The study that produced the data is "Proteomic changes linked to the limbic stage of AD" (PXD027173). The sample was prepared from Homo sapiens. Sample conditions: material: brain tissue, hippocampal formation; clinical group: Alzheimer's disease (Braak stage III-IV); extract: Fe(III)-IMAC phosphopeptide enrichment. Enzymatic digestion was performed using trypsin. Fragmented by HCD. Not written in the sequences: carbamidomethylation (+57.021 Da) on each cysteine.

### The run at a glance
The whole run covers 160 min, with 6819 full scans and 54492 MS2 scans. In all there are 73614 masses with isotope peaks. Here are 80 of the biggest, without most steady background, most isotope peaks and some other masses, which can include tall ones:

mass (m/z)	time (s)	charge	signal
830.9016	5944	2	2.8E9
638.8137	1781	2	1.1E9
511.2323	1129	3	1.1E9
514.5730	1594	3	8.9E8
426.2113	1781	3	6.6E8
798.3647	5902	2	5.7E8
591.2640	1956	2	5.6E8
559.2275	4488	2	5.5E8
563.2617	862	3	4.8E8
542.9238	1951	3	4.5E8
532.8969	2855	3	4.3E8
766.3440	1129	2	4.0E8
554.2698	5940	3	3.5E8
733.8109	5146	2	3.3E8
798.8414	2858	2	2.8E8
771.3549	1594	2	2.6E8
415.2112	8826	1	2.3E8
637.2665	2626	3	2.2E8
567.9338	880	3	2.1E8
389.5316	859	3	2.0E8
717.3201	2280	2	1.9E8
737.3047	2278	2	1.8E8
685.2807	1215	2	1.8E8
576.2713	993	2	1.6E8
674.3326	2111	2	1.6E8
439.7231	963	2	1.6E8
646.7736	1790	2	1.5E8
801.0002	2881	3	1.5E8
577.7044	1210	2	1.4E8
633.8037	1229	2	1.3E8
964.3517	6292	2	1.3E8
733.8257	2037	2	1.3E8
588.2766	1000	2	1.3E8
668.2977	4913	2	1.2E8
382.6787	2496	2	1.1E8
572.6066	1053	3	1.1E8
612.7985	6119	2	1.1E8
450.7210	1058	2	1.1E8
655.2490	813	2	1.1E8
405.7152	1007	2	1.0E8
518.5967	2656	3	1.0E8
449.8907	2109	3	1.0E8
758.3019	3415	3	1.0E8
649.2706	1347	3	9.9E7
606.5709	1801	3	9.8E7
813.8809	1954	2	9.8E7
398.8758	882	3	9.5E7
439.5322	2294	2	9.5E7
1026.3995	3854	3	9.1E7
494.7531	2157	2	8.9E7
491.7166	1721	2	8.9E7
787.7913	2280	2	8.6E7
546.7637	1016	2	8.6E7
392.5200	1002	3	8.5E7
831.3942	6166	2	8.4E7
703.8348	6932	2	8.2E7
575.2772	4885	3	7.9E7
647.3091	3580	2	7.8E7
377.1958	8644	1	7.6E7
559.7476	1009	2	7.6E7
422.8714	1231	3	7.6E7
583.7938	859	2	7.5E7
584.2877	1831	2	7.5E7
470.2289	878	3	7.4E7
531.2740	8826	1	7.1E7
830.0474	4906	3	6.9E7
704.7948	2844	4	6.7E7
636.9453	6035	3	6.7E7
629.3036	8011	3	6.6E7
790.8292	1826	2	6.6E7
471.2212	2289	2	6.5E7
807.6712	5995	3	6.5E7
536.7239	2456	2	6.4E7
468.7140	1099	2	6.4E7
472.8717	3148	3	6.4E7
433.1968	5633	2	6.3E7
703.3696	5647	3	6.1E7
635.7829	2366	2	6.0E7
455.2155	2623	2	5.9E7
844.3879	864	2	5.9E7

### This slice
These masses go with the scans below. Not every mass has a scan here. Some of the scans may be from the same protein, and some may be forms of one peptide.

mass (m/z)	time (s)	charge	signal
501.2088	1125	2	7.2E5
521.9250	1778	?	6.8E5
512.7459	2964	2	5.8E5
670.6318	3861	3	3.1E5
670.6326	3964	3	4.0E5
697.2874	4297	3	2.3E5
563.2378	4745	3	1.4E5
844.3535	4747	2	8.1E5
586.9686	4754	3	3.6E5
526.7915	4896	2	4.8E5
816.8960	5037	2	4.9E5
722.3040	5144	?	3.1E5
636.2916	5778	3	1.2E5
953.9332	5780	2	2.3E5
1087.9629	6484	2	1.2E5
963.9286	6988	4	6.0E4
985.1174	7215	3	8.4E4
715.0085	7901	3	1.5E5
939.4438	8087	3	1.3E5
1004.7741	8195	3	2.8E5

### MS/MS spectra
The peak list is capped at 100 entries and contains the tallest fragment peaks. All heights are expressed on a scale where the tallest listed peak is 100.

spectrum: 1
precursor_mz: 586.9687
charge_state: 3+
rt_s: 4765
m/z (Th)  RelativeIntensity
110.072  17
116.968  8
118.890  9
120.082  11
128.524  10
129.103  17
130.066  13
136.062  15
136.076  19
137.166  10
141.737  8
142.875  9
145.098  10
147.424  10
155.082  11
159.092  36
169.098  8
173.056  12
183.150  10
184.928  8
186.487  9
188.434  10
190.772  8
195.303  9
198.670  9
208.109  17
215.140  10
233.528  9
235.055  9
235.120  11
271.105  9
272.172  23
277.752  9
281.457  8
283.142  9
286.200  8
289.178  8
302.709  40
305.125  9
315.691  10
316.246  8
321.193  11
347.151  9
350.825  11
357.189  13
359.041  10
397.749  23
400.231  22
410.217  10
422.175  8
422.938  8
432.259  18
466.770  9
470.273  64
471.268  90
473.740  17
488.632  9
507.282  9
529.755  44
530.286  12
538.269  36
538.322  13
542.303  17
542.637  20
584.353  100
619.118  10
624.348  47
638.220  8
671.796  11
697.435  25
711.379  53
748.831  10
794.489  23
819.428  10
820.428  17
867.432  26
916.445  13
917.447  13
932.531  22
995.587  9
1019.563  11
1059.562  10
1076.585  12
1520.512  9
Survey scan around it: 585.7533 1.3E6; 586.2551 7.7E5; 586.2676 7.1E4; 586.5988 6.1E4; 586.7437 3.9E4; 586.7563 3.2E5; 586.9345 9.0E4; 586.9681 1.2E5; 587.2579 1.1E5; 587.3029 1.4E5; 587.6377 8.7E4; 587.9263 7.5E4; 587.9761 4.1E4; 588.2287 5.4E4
ID: RAELPGSSS[Phospho]PLLAQPR, probability 95%
Protein: Rho GTPase-activating protein 39 (ARHGAP39, Q9C0H5)
Peak assignments:
272.172 → y2
400.231 → y3
471.268 → y4
584.353 → y5
697.435 → y6
794.489 → y7
397.749 → y7^2
357.189 → b3
470.273 → b4
624.348 → b6
711.379 → b7
432.259 → y8-98^2
867.432 → b9-98

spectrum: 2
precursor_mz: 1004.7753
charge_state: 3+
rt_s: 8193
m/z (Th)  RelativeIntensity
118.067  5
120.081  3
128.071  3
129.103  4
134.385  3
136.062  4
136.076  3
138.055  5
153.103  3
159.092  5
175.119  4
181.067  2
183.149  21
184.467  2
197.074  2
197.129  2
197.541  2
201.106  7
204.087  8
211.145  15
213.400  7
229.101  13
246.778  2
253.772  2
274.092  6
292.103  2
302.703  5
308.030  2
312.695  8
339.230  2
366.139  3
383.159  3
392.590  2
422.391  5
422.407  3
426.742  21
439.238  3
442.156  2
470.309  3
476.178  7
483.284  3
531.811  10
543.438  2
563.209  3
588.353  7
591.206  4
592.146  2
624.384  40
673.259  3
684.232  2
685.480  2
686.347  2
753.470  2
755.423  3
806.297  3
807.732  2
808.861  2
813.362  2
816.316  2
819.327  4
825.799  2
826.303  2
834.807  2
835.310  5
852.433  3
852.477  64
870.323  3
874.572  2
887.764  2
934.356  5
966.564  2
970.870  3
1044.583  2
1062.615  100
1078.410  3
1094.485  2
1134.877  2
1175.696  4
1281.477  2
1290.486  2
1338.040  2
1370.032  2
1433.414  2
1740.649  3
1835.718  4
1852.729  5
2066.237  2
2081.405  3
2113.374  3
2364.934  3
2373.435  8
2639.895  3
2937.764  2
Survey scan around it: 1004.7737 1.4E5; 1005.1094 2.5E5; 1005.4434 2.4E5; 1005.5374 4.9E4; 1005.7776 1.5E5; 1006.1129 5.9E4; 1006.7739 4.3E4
ID: SSWDSQQDGSGYES[Phospho]DGALPLPMPGPVVR, probability 90%
Protein: Rho GTPase-activating protein 39 (ARHGAP39, Q9C0H5)
Peak assignments:
175.119 → y1
470.309 → y4
624.384 → y6
312.695 → y6^2
755.423 → y7
852.477 → y8
426.742 → y8^2
483.284 → y9^2
1062.615 → y10
531.811 → y10^2
1175.696 → y11
588.353 → y11^2
476.178 → b4
563.209 → b5
819.327 → b7
934.356 → b8
1078.410 → b10
673.259 → b6-18
1281.477 → b12-17
1852.729 → b18-98
183.149 → LP-28 internal
197.129 → PV internal
201.106 → PM-28 internal
211.145 → LP internal
229.101 → PM internal
439.238 → PLPM internal
136.076 → Y immonium
159.092 → W immonium

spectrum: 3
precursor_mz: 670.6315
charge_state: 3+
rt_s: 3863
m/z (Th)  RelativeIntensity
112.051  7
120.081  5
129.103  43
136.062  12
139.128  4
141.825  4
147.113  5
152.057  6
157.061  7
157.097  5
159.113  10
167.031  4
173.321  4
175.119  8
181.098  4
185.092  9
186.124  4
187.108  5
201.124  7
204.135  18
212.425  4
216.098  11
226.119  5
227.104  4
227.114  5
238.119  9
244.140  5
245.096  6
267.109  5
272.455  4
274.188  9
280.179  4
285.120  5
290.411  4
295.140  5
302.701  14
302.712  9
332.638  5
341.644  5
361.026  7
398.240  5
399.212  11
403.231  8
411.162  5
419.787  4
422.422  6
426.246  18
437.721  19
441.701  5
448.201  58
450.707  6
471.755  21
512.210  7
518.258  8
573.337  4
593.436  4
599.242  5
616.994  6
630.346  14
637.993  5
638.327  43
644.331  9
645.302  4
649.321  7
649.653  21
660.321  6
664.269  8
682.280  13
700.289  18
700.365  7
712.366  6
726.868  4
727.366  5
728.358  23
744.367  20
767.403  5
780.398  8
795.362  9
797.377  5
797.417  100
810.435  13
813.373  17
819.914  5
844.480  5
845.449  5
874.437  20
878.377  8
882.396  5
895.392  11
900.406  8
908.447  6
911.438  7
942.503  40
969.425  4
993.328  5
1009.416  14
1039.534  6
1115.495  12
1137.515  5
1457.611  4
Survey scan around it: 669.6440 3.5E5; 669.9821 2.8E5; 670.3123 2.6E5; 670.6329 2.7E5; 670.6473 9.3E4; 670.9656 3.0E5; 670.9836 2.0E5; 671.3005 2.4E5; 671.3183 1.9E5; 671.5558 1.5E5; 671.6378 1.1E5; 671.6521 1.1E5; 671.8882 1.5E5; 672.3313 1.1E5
ID: GHSETSTLSSQPS[Phospho]IDEVR, probability 99%
Protein: UPF0606 protein KIAA1549L (KIAA1549L, Q6ZVL6)
Peak assignments:
175.119 → y1
274.188 → y2
403.231 → y3
518.258 → y4
895.392 → y7
448.201 → y7^2
411.162 → b4
512.210 → b5
599.242 → b6
700.289 → b7
813.373 → b8
900.406 → b9
450.707 → b9^2
1115.495 → b11
700.365 → y6-98
797.417 → y7-98
399.212 → y7-98^2
682.280 → b7-18
341.644 → b7-18^2
795.362 → b8-18
882.396 → b9-18
441.701 → b9-18^2
969.425 → b10-18

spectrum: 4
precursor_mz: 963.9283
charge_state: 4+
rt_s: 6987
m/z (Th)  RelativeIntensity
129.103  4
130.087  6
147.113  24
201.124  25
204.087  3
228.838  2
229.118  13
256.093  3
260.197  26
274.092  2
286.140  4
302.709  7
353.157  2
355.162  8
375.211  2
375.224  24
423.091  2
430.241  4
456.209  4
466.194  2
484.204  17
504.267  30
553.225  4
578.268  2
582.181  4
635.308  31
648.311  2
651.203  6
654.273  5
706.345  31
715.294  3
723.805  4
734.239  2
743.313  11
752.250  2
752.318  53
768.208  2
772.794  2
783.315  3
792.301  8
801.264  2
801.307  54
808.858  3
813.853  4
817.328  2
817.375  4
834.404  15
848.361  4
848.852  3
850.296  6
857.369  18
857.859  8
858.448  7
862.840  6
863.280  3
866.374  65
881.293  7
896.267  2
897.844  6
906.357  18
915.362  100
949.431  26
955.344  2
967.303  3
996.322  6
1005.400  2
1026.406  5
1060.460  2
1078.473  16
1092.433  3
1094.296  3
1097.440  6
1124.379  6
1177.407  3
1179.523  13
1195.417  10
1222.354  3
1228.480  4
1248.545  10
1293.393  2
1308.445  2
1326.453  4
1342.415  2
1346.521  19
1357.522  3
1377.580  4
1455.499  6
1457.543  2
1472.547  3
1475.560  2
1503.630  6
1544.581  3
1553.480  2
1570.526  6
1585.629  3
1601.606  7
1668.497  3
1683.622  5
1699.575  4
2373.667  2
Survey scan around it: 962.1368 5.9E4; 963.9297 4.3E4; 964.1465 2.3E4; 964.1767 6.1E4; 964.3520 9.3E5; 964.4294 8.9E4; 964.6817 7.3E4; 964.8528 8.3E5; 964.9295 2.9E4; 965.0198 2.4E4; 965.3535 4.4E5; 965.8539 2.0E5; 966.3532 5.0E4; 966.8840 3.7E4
ID: HSQPPTPLPQAQEDAMSWSSQQDTLSSTGY[Phospho]SPGTR, probability 55%
Protein: Rho GTPase-activating protein 39 (ARHGAP39, Q9C0H5), if the peptide is right
Peak assignments:
430.241 → y4
817.328 → y7
1005.400 → y9
1092.433 → y10
353.157 → b3
648.311 → b6
858.448 → b8
706.345 → b13^2

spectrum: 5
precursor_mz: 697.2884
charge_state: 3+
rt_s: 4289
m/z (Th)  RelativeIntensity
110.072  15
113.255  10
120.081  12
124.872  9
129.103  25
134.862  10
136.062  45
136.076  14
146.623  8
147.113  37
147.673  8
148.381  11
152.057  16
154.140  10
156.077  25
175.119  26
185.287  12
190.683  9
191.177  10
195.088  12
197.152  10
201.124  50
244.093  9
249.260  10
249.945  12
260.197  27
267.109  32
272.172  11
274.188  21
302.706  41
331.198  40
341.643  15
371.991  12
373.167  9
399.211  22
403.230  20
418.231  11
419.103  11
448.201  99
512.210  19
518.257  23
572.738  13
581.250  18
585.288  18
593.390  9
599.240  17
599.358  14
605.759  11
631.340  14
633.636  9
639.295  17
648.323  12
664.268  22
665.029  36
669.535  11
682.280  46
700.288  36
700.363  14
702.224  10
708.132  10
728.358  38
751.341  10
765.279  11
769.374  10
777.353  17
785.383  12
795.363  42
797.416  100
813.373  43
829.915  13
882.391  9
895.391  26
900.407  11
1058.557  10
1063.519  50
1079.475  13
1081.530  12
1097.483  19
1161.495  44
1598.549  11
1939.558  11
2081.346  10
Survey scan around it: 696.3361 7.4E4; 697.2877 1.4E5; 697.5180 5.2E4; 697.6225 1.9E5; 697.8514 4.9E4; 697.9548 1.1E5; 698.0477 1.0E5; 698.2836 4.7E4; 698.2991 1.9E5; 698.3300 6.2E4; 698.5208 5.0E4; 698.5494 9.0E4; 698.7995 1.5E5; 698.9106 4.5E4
Against scan 3, the neutral mass is about 79.97 Da heavier. Recurring here: that scan's b8, b9, y1, y2, y3, y4, y7 and y7^2.
ID: GHSETSTLSS[Phospho]QPS[Phospho]IDEVR, probability 95%; else GHSETSTLS[Phospho]SQPS[Phospho]IDEVR, probability 5%
The fragments leave the site open.
Protein: UPF0606 protein KIAA1549L (KIAA1549L, Q6ZVL6)
Peak assignments under the best match:
175.119 → y1
274.188 → y2
403.230 → y3
518.257 → y4
631.340 → y5
895.391 → y7
448.201 → y7^2
195.088 → b2
512.210 → b5
599.240 → b6
700.288 → b7
813.373 → b8
900.407 → b9
700.363 → y6-98
797.416 → y7-98
399.211 → y7-98^2
682.280 → b7-18
341.643 → b7-18^2
795.363 → b8-18
882.391 → b9-18
1097.483 → b11-98
785.383 → a8
110.072 → H immonium

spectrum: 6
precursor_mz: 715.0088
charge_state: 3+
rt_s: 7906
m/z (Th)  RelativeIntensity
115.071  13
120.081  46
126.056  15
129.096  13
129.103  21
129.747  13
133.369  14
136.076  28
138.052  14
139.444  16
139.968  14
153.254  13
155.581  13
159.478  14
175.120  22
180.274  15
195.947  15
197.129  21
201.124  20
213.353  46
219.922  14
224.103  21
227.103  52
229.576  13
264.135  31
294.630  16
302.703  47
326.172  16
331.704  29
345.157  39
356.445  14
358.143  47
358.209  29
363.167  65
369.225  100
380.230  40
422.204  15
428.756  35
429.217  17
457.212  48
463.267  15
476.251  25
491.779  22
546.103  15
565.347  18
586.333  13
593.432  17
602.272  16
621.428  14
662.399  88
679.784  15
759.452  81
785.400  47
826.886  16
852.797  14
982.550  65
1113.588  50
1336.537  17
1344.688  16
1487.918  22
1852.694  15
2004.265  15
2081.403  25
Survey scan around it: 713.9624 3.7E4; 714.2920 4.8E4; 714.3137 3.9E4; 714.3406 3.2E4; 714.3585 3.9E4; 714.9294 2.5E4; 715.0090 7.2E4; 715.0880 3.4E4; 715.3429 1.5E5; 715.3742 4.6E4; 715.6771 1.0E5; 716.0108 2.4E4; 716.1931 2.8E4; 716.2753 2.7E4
ID: FSQLPEMVMGS[Phospho]PPPPVPPR, probability 99%
Protein: UPF0606 protein KIAA1549L (KIAA1549L, Q6ZVL6)
Peak assignments:
175.120 → y1
369.225 → y3
565.347 → y5
662.399 → y6
331.704 → y6^2
759.452 → y7
380.230 → y7^2
428.756 → y8^2
363.167 → b3
476.251 → b4
463.267 → y9-98^2
982.550 → y10-98
491.779 → y10-98^2
1113.588 → y11-98
785.400 → y15-98^2
345.157 → b3-18
197.129 → PV internal
227.103 → PE internal
358.143 → PEM internal
457.212 → PEMV internal
120.081 → F immonium

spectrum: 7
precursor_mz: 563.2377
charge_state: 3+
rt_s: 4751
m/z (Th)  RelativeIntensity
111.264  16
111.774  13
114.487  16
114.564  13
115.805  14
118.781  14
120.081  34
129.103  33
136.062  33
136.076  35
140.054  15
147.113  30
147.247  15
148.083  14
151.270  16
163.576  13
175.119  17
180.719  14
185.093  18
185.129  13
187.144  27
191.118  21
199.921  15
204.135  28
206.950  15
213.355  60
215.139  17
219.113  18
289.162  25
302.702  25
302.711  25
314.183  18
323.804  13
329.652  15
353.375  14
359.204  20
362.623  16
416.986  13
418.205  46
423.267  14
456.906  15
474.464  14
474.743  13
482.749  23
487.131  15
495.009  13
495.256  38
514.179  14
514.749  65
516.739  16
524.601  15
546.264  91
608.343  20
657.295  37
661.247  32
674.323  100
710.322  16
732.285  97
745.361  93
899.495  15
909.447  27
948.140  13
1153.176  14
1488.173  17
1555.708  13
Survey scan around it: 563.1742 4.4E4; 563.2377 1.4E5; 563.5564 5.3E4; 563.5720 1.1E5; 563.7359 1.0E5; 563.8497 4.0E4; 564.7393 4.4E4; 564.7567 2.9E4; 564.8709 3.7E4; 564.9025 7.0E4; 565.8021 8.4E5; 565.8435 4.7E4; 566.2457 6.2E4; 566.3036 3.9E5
ID: AFS[Phospho]EDEALAQQENR, probability 99%
Protein: Rho GTPase-activating protein 39 (ARHGAP39, Q9C0H5)
Peak assignments:
175.119 → y1
289.162 → y2
418.205 → y3
546.264 → y4
674.323 → y5
745.361 → y6
219.113 → b2
657.295 → y5-17
661.247 → b6-98
732.285 → b7-98
191.118 → a2
120.081 → F immonium

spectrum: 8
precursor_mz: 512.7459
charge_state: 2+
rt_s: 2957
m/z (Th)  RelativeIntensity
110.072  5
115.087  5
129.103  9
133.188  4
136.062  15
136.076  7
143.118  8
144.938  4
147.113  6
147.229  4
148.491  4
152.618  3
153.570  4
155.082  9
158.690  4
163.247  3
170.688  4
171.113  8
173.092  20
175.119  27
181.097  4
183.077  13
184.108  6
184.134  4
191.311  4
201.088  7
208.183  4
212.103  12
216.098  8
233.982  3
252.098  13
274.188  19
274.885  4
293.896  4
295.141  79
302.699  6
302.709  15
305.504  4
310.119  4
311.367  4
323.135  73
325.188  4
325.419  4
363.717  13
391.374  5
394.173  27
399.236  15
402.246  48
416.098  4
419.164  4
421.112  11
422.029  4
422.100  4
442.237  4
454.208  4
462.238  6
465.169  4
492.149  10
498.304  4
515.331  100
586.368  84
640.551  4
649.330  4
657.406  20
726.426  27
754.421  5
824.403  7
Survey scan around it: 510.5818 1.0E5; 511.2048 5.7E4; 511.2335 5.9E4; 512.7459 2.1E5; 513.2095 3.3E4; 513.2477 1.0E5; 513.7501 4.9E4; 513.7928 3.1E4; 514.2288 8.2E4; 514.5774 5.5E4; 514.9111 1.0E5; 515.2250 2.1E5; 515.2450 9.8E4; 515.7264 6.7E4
ID: EAS[Phospho]AALQVR, probability 99%
Protein: Caskin-1 (CASKIN1, Q8WXD9)
Peak assignments:
175.119 → y1
274.188 → y2
402.246 → y3
515.331 → y4
586.368 → y5
657.406 → y6
824.403 → y7
201.088 → b2
498.304 → y4-17
726.426 → y7-98
363.717 → y7-98^2
399.236 → y8-98^2
183.077 → b2-18
421.112 → b4-18
492.149 → b5-18
173.092 → a2

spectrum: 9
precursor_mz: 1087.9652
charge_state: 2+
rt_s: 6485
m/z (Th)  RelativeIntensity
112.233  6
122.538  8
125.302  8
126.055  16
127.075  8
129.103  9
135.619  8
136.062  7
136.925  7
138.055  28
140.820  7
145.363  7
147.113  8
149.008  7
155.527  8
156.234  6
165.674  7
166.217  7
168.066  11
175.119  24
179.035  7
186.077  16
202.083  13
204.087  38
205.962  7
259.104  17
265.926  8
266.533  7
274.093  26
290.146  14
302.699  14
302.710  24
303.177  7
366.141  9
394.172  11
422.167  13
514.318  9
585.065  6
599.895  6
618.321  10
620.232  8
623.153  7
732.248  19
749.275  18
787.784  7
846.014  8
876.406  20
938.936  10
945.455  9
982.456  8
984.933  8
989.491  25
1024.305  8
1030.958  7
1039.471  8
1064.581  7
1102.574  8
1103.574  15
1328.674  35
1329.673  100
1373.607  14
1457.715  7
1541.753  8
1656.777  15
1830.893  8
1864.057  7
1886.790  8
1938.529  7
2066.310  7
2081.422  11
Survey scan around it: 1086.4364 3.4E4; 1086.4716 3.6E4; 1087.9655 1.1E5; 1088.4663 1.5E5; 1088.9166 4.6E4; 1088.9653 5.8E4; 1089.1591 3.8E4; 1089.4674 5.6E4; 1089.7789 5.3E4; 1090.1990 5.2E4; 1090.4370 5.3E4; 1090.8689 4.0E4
ID: NSGYDT[Phospho]EPEIIEETNIDR, probability 99%
Protein: UPF0606 protein KIAA1549L (KIAA1549L, Q6ZVL6)
Peak assignments:
175.119 → y1
290.146 → y2
618.321 → y5
876.406 → y7
989.491 → y8
1102.574 → y9
1328.674 → y11
1457.715 → y12
202.083 → b2
259.104 → b3
422.167 → b4
620.232 → b6-98
749.275 → b7-98
394.172 → a4

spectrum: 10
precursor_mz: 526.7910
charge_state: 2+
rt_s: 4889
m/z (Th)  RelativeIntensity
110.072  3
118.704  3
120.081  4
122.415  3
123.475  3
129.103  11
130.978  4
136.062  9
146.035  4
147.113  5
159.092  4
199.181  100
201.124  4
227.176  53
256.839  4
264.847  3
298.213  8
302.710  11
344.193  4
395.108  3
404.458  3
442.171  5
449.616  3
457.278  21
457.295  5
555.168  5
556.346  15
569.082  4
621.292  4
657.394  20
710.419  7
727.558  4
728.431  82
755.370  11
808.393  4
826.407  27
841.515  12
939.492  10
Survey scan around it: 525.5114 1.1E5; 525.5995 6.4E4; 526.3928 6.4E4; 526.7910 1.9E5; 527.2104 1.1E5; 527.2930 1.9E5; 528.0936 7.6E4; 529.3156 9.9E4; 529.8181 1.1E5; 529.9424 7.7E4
ID: LLATVLS[Phospho]QK, probability 99%
Protein: Caskin-1 (CASKIN1, Q8WXD9)
Peak assignments:
147.113 → y1
442.171 → y3
755.370 → y6
826.407 → y7
939.492 → y8
227.176 → b2
298.213 → b3
129.103 → y1-18
344.193 → y3-98
457.278 → y4-98
556.346 → y5-98
657.394 → y6-98
728.431 → y7-98
808.393 → y7-18
841.515 → y8-98
199.181 → a2
201.124 → TV internal

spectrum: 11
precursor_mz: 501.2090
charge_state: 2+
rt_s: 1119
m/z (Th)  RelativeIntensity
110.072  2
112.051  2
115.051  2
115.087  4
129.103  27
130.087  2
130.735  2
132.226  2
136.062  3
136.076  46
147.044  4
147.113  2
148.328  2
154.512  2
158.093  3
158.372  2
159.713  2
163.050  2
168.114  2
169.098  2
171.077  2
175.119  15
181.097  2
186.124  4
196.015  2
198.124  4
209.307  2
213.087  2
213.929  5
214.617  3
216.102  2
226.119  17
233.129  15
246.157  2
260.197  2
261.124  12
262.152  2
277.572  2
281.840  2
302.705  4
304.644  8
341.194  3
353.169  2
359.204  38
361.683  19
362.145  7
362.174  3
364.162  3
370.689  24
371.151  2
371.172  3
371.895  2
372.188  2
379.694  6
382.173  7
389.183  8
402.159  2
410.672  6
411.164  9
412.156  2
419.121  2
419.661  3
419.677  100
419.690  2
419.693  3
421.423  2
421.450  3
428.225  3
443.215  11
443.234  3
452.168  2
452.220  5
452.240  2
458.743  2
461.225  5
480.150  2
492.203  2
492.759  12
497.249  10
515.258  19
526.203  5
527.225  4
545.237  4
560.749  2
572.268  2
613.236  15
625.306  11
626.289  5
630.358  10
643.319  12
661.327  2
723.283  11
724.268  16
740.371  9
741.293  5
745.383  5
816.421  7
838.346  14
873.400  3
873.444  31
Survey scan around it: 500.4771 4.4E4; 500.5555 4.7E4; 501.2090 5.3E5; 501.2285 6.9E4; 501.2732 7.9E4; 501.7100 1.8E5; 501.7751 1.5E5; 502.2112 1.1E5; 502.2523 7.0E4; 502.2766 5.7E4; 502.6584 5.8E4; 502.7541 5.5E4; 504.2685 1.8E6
ID: YPQSS[Phospho]PSR, probability 99%
Protein: UPF0606 protein KIAA1549L (KIAA1549L, Q6ZVL6)
Peak assignments:
175.119 → y1
262.152 → y2
359.204 → y3
526.203 → y4
613.236 → y5
741.293 → y6
371.151 → y6^2
838.346 → y7
419.677 → y7^2
261.124 → b2
389.183 → b3
158.093 → y1-17
341.194 → y3-18
428.225 → y4-98
214.617 → y4-98^2
515.258 → y5-98
643.319 → y6-98
723.283 → y6-18
724.268 → y6-17
362.145 → y6-18^2
740.371 → y7-98
370.689 → y7-98^2
410.672 → y7-18^2
411.164 → y7-17^2
371.172 → b3-18
545.237 → b5-98
233.129 → a2
452.220 → precursor-98^2
492.203 → precursor-18^2
198.124 → PQ-28 internal
226.119 → PQ internal
480.150 → PQSS[Phospho] internal
136.076 → Y immonium

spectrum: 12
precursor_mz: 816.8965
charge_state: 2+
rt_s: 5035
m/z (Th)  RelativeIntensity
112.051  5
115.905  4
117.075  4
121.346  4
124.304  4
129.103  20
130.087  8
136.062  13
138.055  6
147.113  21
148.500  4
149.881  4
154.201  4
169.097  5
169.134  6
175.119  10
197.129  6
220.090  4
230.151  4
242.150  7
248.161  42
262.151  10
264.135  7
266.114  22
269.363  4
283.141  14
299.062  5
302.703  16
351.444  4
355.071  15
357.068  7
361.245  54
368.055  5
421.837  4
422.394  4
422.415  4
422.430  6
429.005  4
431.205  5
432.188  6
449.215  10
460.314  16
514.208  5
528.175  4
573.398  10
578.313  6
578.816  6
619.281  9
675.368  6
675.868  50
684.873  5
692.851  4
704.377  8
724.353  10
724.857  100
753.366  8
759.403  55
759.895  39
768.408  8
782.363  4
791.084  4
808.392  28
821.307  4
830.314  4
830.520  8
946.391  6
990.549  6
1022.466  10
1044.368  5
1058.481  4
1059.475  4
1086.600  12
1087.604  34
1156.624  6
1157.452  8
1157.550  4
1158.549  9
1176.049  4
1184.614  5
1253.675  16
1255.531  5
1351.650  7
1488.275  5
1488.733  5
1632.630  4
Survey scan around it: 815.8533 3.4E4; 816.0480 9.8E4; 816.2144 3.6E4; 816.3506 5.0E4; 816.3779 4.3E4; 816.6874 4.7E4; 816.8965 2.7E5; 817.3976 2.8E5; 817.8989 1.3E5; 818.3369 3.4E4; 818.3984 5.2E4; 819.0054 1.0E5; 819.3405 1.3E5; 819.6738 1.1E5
ID: QGPPS[Phospho]PCQQLVLTK, probability 99%
Protein: Rho GTPase-activating protein 39 (ARHGAP39, Q9C0H5)
Peak assignments:
147.113 → y1
248.161 → y2
361.245 → y3
460.314 → y4
573.398 → y5
1086.600 → y9
724.353 → y12^2
283.141 → b3
129.103 → y1-18
130.087 → y1-17
230.151 → y2-18
578.313 → y10-98^2
675.368 → y12-98^2
266.114 → b3-17
449.215 → b5-98
514.208 → PCQQ internal
578.816 → y10-98^2 isotope

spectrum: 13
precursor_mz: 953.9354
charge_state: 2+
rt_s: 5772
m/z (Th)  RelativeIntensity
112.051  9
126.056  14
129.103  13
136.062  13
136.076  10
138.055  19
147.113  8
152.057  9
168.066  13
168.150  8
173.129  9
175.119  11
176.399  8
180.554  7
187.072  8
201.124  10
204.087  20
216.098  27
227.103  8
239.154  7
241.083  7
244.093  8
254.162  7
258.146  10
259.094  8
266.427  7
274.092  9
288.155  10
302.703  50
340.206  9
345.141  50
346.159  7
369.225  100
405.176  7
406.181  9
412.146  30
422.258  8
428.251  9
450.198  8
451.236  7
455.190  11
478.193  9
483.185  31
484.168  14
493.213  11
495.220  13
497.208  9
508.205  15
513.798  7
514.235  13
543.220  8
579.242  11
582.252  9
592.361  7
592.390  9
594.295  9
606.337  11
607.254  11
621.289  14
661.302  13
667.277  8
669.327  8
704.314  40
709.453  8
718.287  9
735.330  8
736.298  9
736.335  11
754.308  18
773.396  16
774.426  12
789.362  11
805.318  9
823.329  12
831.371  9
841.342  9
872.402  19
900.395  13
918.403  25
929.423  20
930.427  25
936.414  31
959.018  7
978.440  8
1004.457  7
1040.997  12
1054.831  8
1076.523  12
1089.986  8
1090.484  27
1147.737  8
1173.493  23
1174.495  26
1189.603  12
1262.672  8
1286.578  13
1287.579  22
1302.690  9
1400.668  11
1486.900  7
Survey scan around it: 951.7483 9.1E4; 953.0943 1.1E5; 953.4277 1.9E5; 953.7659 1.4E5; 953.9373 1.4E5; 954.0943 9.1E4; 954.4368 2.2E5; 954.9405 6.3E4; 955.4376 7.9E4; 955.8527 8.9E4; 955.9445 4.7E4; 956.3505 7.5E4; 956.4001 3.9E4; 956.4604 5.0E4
ID: SQEYLLDEGPAPGT[Phospho]PPR, probability 99%
Protein: Caskin-1 (CASKIN1, Q8WXD9)
Peak assignments:
175.119 → y1
369.225 → y3
607.254 → y5
704.314 → y6
872.402 → y8
929.423 → y9
1173.493 → y11
1286.578 → y12
216.098 → b2
345.141 → b3
508.205 → b4
621.289 → b5
978.440 → b8
254.162 → y2-18
606.337 → y6-98
774.426 → y8-98
136.076 → Y immonium
1174.495 → y11 isotope

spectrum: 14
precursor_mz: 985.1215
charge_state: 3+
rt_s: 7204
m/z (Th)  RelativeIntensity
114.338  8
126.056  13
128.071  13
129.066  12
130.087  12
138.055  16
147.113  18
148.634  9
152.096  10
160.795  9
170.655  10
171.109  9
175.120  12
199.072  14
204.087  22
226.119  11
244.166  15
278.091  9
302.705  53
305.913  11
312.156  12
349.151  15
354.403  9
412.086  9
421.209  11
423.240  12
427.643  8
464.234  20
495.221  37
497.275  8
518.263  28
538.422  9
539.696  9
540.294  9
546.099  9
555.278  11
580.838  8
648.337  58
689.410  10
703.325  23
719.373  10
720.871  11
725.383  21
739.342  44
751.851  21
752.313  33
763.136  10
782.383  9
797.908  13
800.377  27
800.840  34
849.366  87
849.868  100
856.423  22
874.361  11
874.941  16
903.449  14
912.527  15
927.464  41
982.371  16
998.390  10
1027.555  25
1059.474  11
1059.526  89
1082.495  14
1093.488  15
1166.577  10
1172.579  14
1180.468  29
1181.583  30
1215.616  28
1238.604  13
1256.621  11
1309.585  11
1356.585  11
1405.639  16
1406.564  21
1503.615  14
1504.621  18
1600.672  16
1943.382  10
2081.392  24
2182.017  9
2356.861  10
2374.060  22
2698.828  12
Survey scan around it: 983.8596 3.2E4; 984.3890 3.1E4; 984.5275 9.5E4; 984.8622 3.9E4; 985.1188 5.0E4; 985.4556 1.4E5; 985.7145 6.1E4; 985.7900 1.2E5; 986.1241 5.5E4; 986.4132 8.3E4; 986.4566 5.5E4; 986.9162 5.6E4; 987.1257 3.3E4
ID: APQSLEVMAIESPPPPEPTPADCQS[Phospho]PK, probability 90%
Protein: Caskin-1 (CASKIN1, Q8WXD9)
Peak assignments:
147.113 → y1
244.166 → y2
982.371 → y8
1180.468 → y10
1406.564 → y12
1503.615 → y13
752.313 → y13^2
1600.672 → y14
800.840 → y14^2
849.366 → y15^2
497.275 → b5
725.383 → b7
856.423 → b8
927.464 → b9
1256.621 → b12
130.087 → y1-17
1082.495 → y10-98
1405.639 → y13-98
703.325 → y13-98^2
751.851 → y14-98^2
800.377 → y15-98^2
1238.604 → b12-18
421.209 → PPPE internal
518.263 → PPPPE internal
555.278 → PQSLE internal
849.868 → y15^2 isotope
1504.621 → y13 isotope

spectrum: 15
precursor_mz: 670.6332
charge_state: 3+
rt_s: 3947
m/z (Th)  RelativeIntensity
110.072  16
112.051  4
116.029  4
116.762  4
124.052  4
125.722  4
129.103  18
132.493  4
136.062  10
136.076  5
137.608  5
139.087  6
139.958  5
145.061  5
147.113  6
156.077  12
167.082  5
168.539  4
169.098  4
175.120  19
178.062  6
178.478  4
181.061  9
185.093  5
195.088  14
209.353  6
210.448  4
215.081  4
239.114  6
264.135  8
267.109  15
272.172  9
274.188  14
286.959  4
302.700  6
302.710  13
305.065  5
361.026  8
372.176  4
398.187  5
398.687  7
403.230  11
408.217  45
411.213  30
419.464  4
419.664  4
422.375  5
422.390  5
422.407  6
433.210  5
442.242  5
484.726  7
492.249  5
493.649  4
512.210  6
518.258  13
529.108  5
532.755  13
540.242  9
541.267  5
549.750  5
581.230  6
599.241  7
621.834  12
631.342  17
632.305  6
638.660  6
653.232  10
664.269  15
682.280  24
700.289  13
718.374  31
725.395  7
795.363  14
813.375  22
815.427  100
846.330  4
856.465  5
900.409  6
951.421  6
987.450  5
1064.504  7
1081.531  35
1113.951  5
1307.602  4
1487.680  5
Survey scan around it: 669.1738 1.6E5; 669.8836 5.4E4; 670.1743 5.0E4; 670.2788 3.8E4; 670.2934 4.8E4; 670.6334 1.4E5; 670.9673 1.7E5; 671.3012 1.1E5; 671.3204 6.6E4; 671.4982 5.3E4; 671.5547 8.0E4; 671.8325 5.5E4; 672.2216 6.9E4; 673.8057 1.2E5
The same precursor as scan 3. A modification may sit on another residue here, which would move the fragments between the two sites. Recurring here: scan 3's b6, b7, b8, b9, y1, y2, y3 and y4.
ID: GHSETSTLSS[Phospho]QPSIDEVR, probability 85%; else GHSETSTLS[Phospho]SQPSIDEVR, probability 10%
The fragments leave the site open.
Protein: UPF0606 protein KIAA1549L (KIAA1549L, Q6ZVL6)
Peak assignments under the best match:
175.120 → y1
274.188 → y2
403.230 → y3
518.258 → y4
631.342 → y5
718.374 → y6
815.427 → y7
408.217 → y7^2
195.088 → b2
512.210 → b5
599.241 → b6
700.289 → b7
813.375 → b8
900.409 → b9
581.230 → b6-18
682.280 → b7-18
795.363 → b8-18
398.187 → b8-18^2
167.082 → PS-18 internal
185.093 → PS internal
110.072 → H immonium

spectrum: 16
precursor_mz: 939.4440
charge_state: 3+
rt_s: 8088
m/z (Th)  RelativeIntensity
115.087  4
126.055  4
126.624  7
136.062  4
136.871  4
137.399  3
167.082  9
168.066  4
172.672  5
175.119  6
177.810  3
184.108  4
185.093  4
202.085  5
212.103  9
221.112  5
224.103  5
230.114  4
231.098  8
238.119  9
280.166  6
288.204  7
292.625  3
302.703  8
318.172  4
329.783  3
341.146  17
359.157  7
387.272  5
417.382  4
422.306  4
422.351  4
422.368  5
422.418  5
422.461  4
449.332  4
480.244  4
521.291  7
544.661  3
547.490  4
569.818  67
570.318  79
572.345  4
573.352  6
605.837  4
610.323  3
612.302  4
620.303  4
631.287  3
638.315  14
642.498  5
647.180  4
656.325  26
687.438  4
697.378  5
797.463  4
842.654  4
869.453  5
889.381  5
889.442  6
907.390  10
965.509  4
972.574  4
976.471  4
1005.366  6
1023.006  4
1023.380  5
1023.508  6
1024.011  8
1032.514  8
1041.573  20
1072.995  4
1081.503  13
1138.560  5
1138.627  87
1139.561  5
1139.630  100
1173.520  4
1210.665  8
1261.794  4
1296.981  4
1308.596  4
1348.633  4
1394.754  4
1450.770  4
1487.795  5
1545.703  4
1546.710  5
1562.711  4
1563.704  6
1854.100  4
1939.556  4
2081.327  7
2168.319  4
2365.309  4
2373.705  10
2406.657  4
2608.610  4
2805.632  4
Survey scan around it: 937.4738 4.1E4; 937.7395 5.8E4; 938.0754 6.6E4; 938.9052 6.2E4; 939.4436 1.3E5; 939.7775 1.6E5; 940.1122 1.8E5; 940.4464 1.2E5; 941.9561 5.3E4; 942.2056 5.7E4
ID: AGTEPSLPQGS[Phospho]SSSGPSAPPEEIWVLR, probability 25%; else AGTEPSLPQGSS[Phospho]SSGPSAPPEEIWVLR, probability 25%; else AGTEPSLPQGSSSS[Phospho]GPSAPPEEIWVLR, probability 20%; else AGTEPSLPQGSSS[Phospho]SGPSAPPEEIWVLR, probability 20%
The fragments leave the site open.
Protein: Caskin-1 (CASKIN1, Q8WXD9)
Peak assignments under the best match:
175.119 → y1
288.204 → y2
387.272 → y3
573.352 → y4
1041.573 → y8
521.291 → y8^2
1138.627 → y9
569.818 → y9^2
697.378 → y12^2
1450.770 → y13
230.114 → b3
359.157 → b4
656.325 → b7
797.463 → y6-18
212.103 → b3-18
341.146 → b4-18
638.315 → b7-18
570.318 → y9^2 isotope
1139.630 → y9 isotope

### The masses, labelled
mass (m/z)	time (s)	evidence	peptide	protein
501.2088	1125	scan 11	YPQSS[Phospho]PSR	KIAA1549L
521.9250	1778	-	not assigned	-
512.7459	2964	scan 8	EAS[Phospho]AALQVR	CASKIN1
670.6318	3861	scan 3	GHSETSTLSSQPS[Phospho]IDEVR	KIAA1549L
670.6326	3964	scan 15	GHSETSTLSS[Phospho]QPSIDEVR (site uncertain)	KIAA1549L
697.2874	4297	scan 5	GHSETSTLSS[Phospho]QPS[Phospho]IDEVR (site uncertain)	KIAA1549L
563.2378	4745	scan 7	AFS[Phospho]EDEALAQQENR	ARHGAP39
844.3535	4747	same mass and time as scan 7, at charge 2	AFS[Phospho]EDEALAQQENR	ARHGAP39
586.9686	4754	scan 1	RAELPGSSS[Phospho]PLLAQPR	ARHGAP39
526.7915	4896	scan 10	LLATVLS[Phospho]QK	CASKIN1
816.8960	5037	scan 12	QGPPS[Phospho]PCQQLVLTK	ARHGAP39
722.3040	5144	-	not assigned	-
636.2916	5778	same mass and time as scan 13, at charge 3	SQEYLLDEGPAPGT[Phospho]PPR	CASKIN1
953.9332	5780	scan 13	SQEYLLDEGPAPGT[Phospho]PPR	CASKIN1
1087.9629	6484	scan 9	NSGYDT[Phospho]EPEIIEETNIDR	KIAA1549L
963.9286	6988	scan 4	HSQPPTPLPQAQEDAMSWSSQQDTLSSTGY[Phospho]SPGTR (uncertain)	ARHGAP39, if the peptide is right
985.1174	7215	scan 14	APQSLEVMAIESPPPPEPTPADCQS[Phospho]PK	CASKIN1
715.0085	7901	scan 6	FSQLPEMVMGS[Phospho]PPPPVPPR	KIAA1549L
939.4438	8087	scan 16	AGTEPSLPQGS[Phospho]SSSGPSAPPEEIWVLR (site uncertain)	CASKIN1
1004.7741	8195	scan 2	SSWDSQQDGSGYES[Phospho]DGALPLPMPGPVVR	ARHGAP39

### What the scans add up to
- Scans 1, 2, 7 and 12: 4 peptides of Rho GTPase-activating protein 39 (ARHGAP39, Q9C0H5). These scans cover residues 278-293, 362-375 and 574-615 of its 1083 residues. Scan 4 may belong here too.
- Scans 3, 5, 6, 9, 11 and 15: 4 peptides of UPF0606 protein KIAA1549L (KIAA1549L, Q6ZVL6). These scans cover residues 1502-1519, 1534-1551, 1627-1645 and 1771-1778 of its 1849 residues.
- Scans 8, 10, 13, 14 and 16: 5 peptides of Caskin-1 (CASKIN1, Q8WXD9). These scans cover residues 279-287, 353-379, 414-422, 622-648 and 724-740 of its 1431 residues.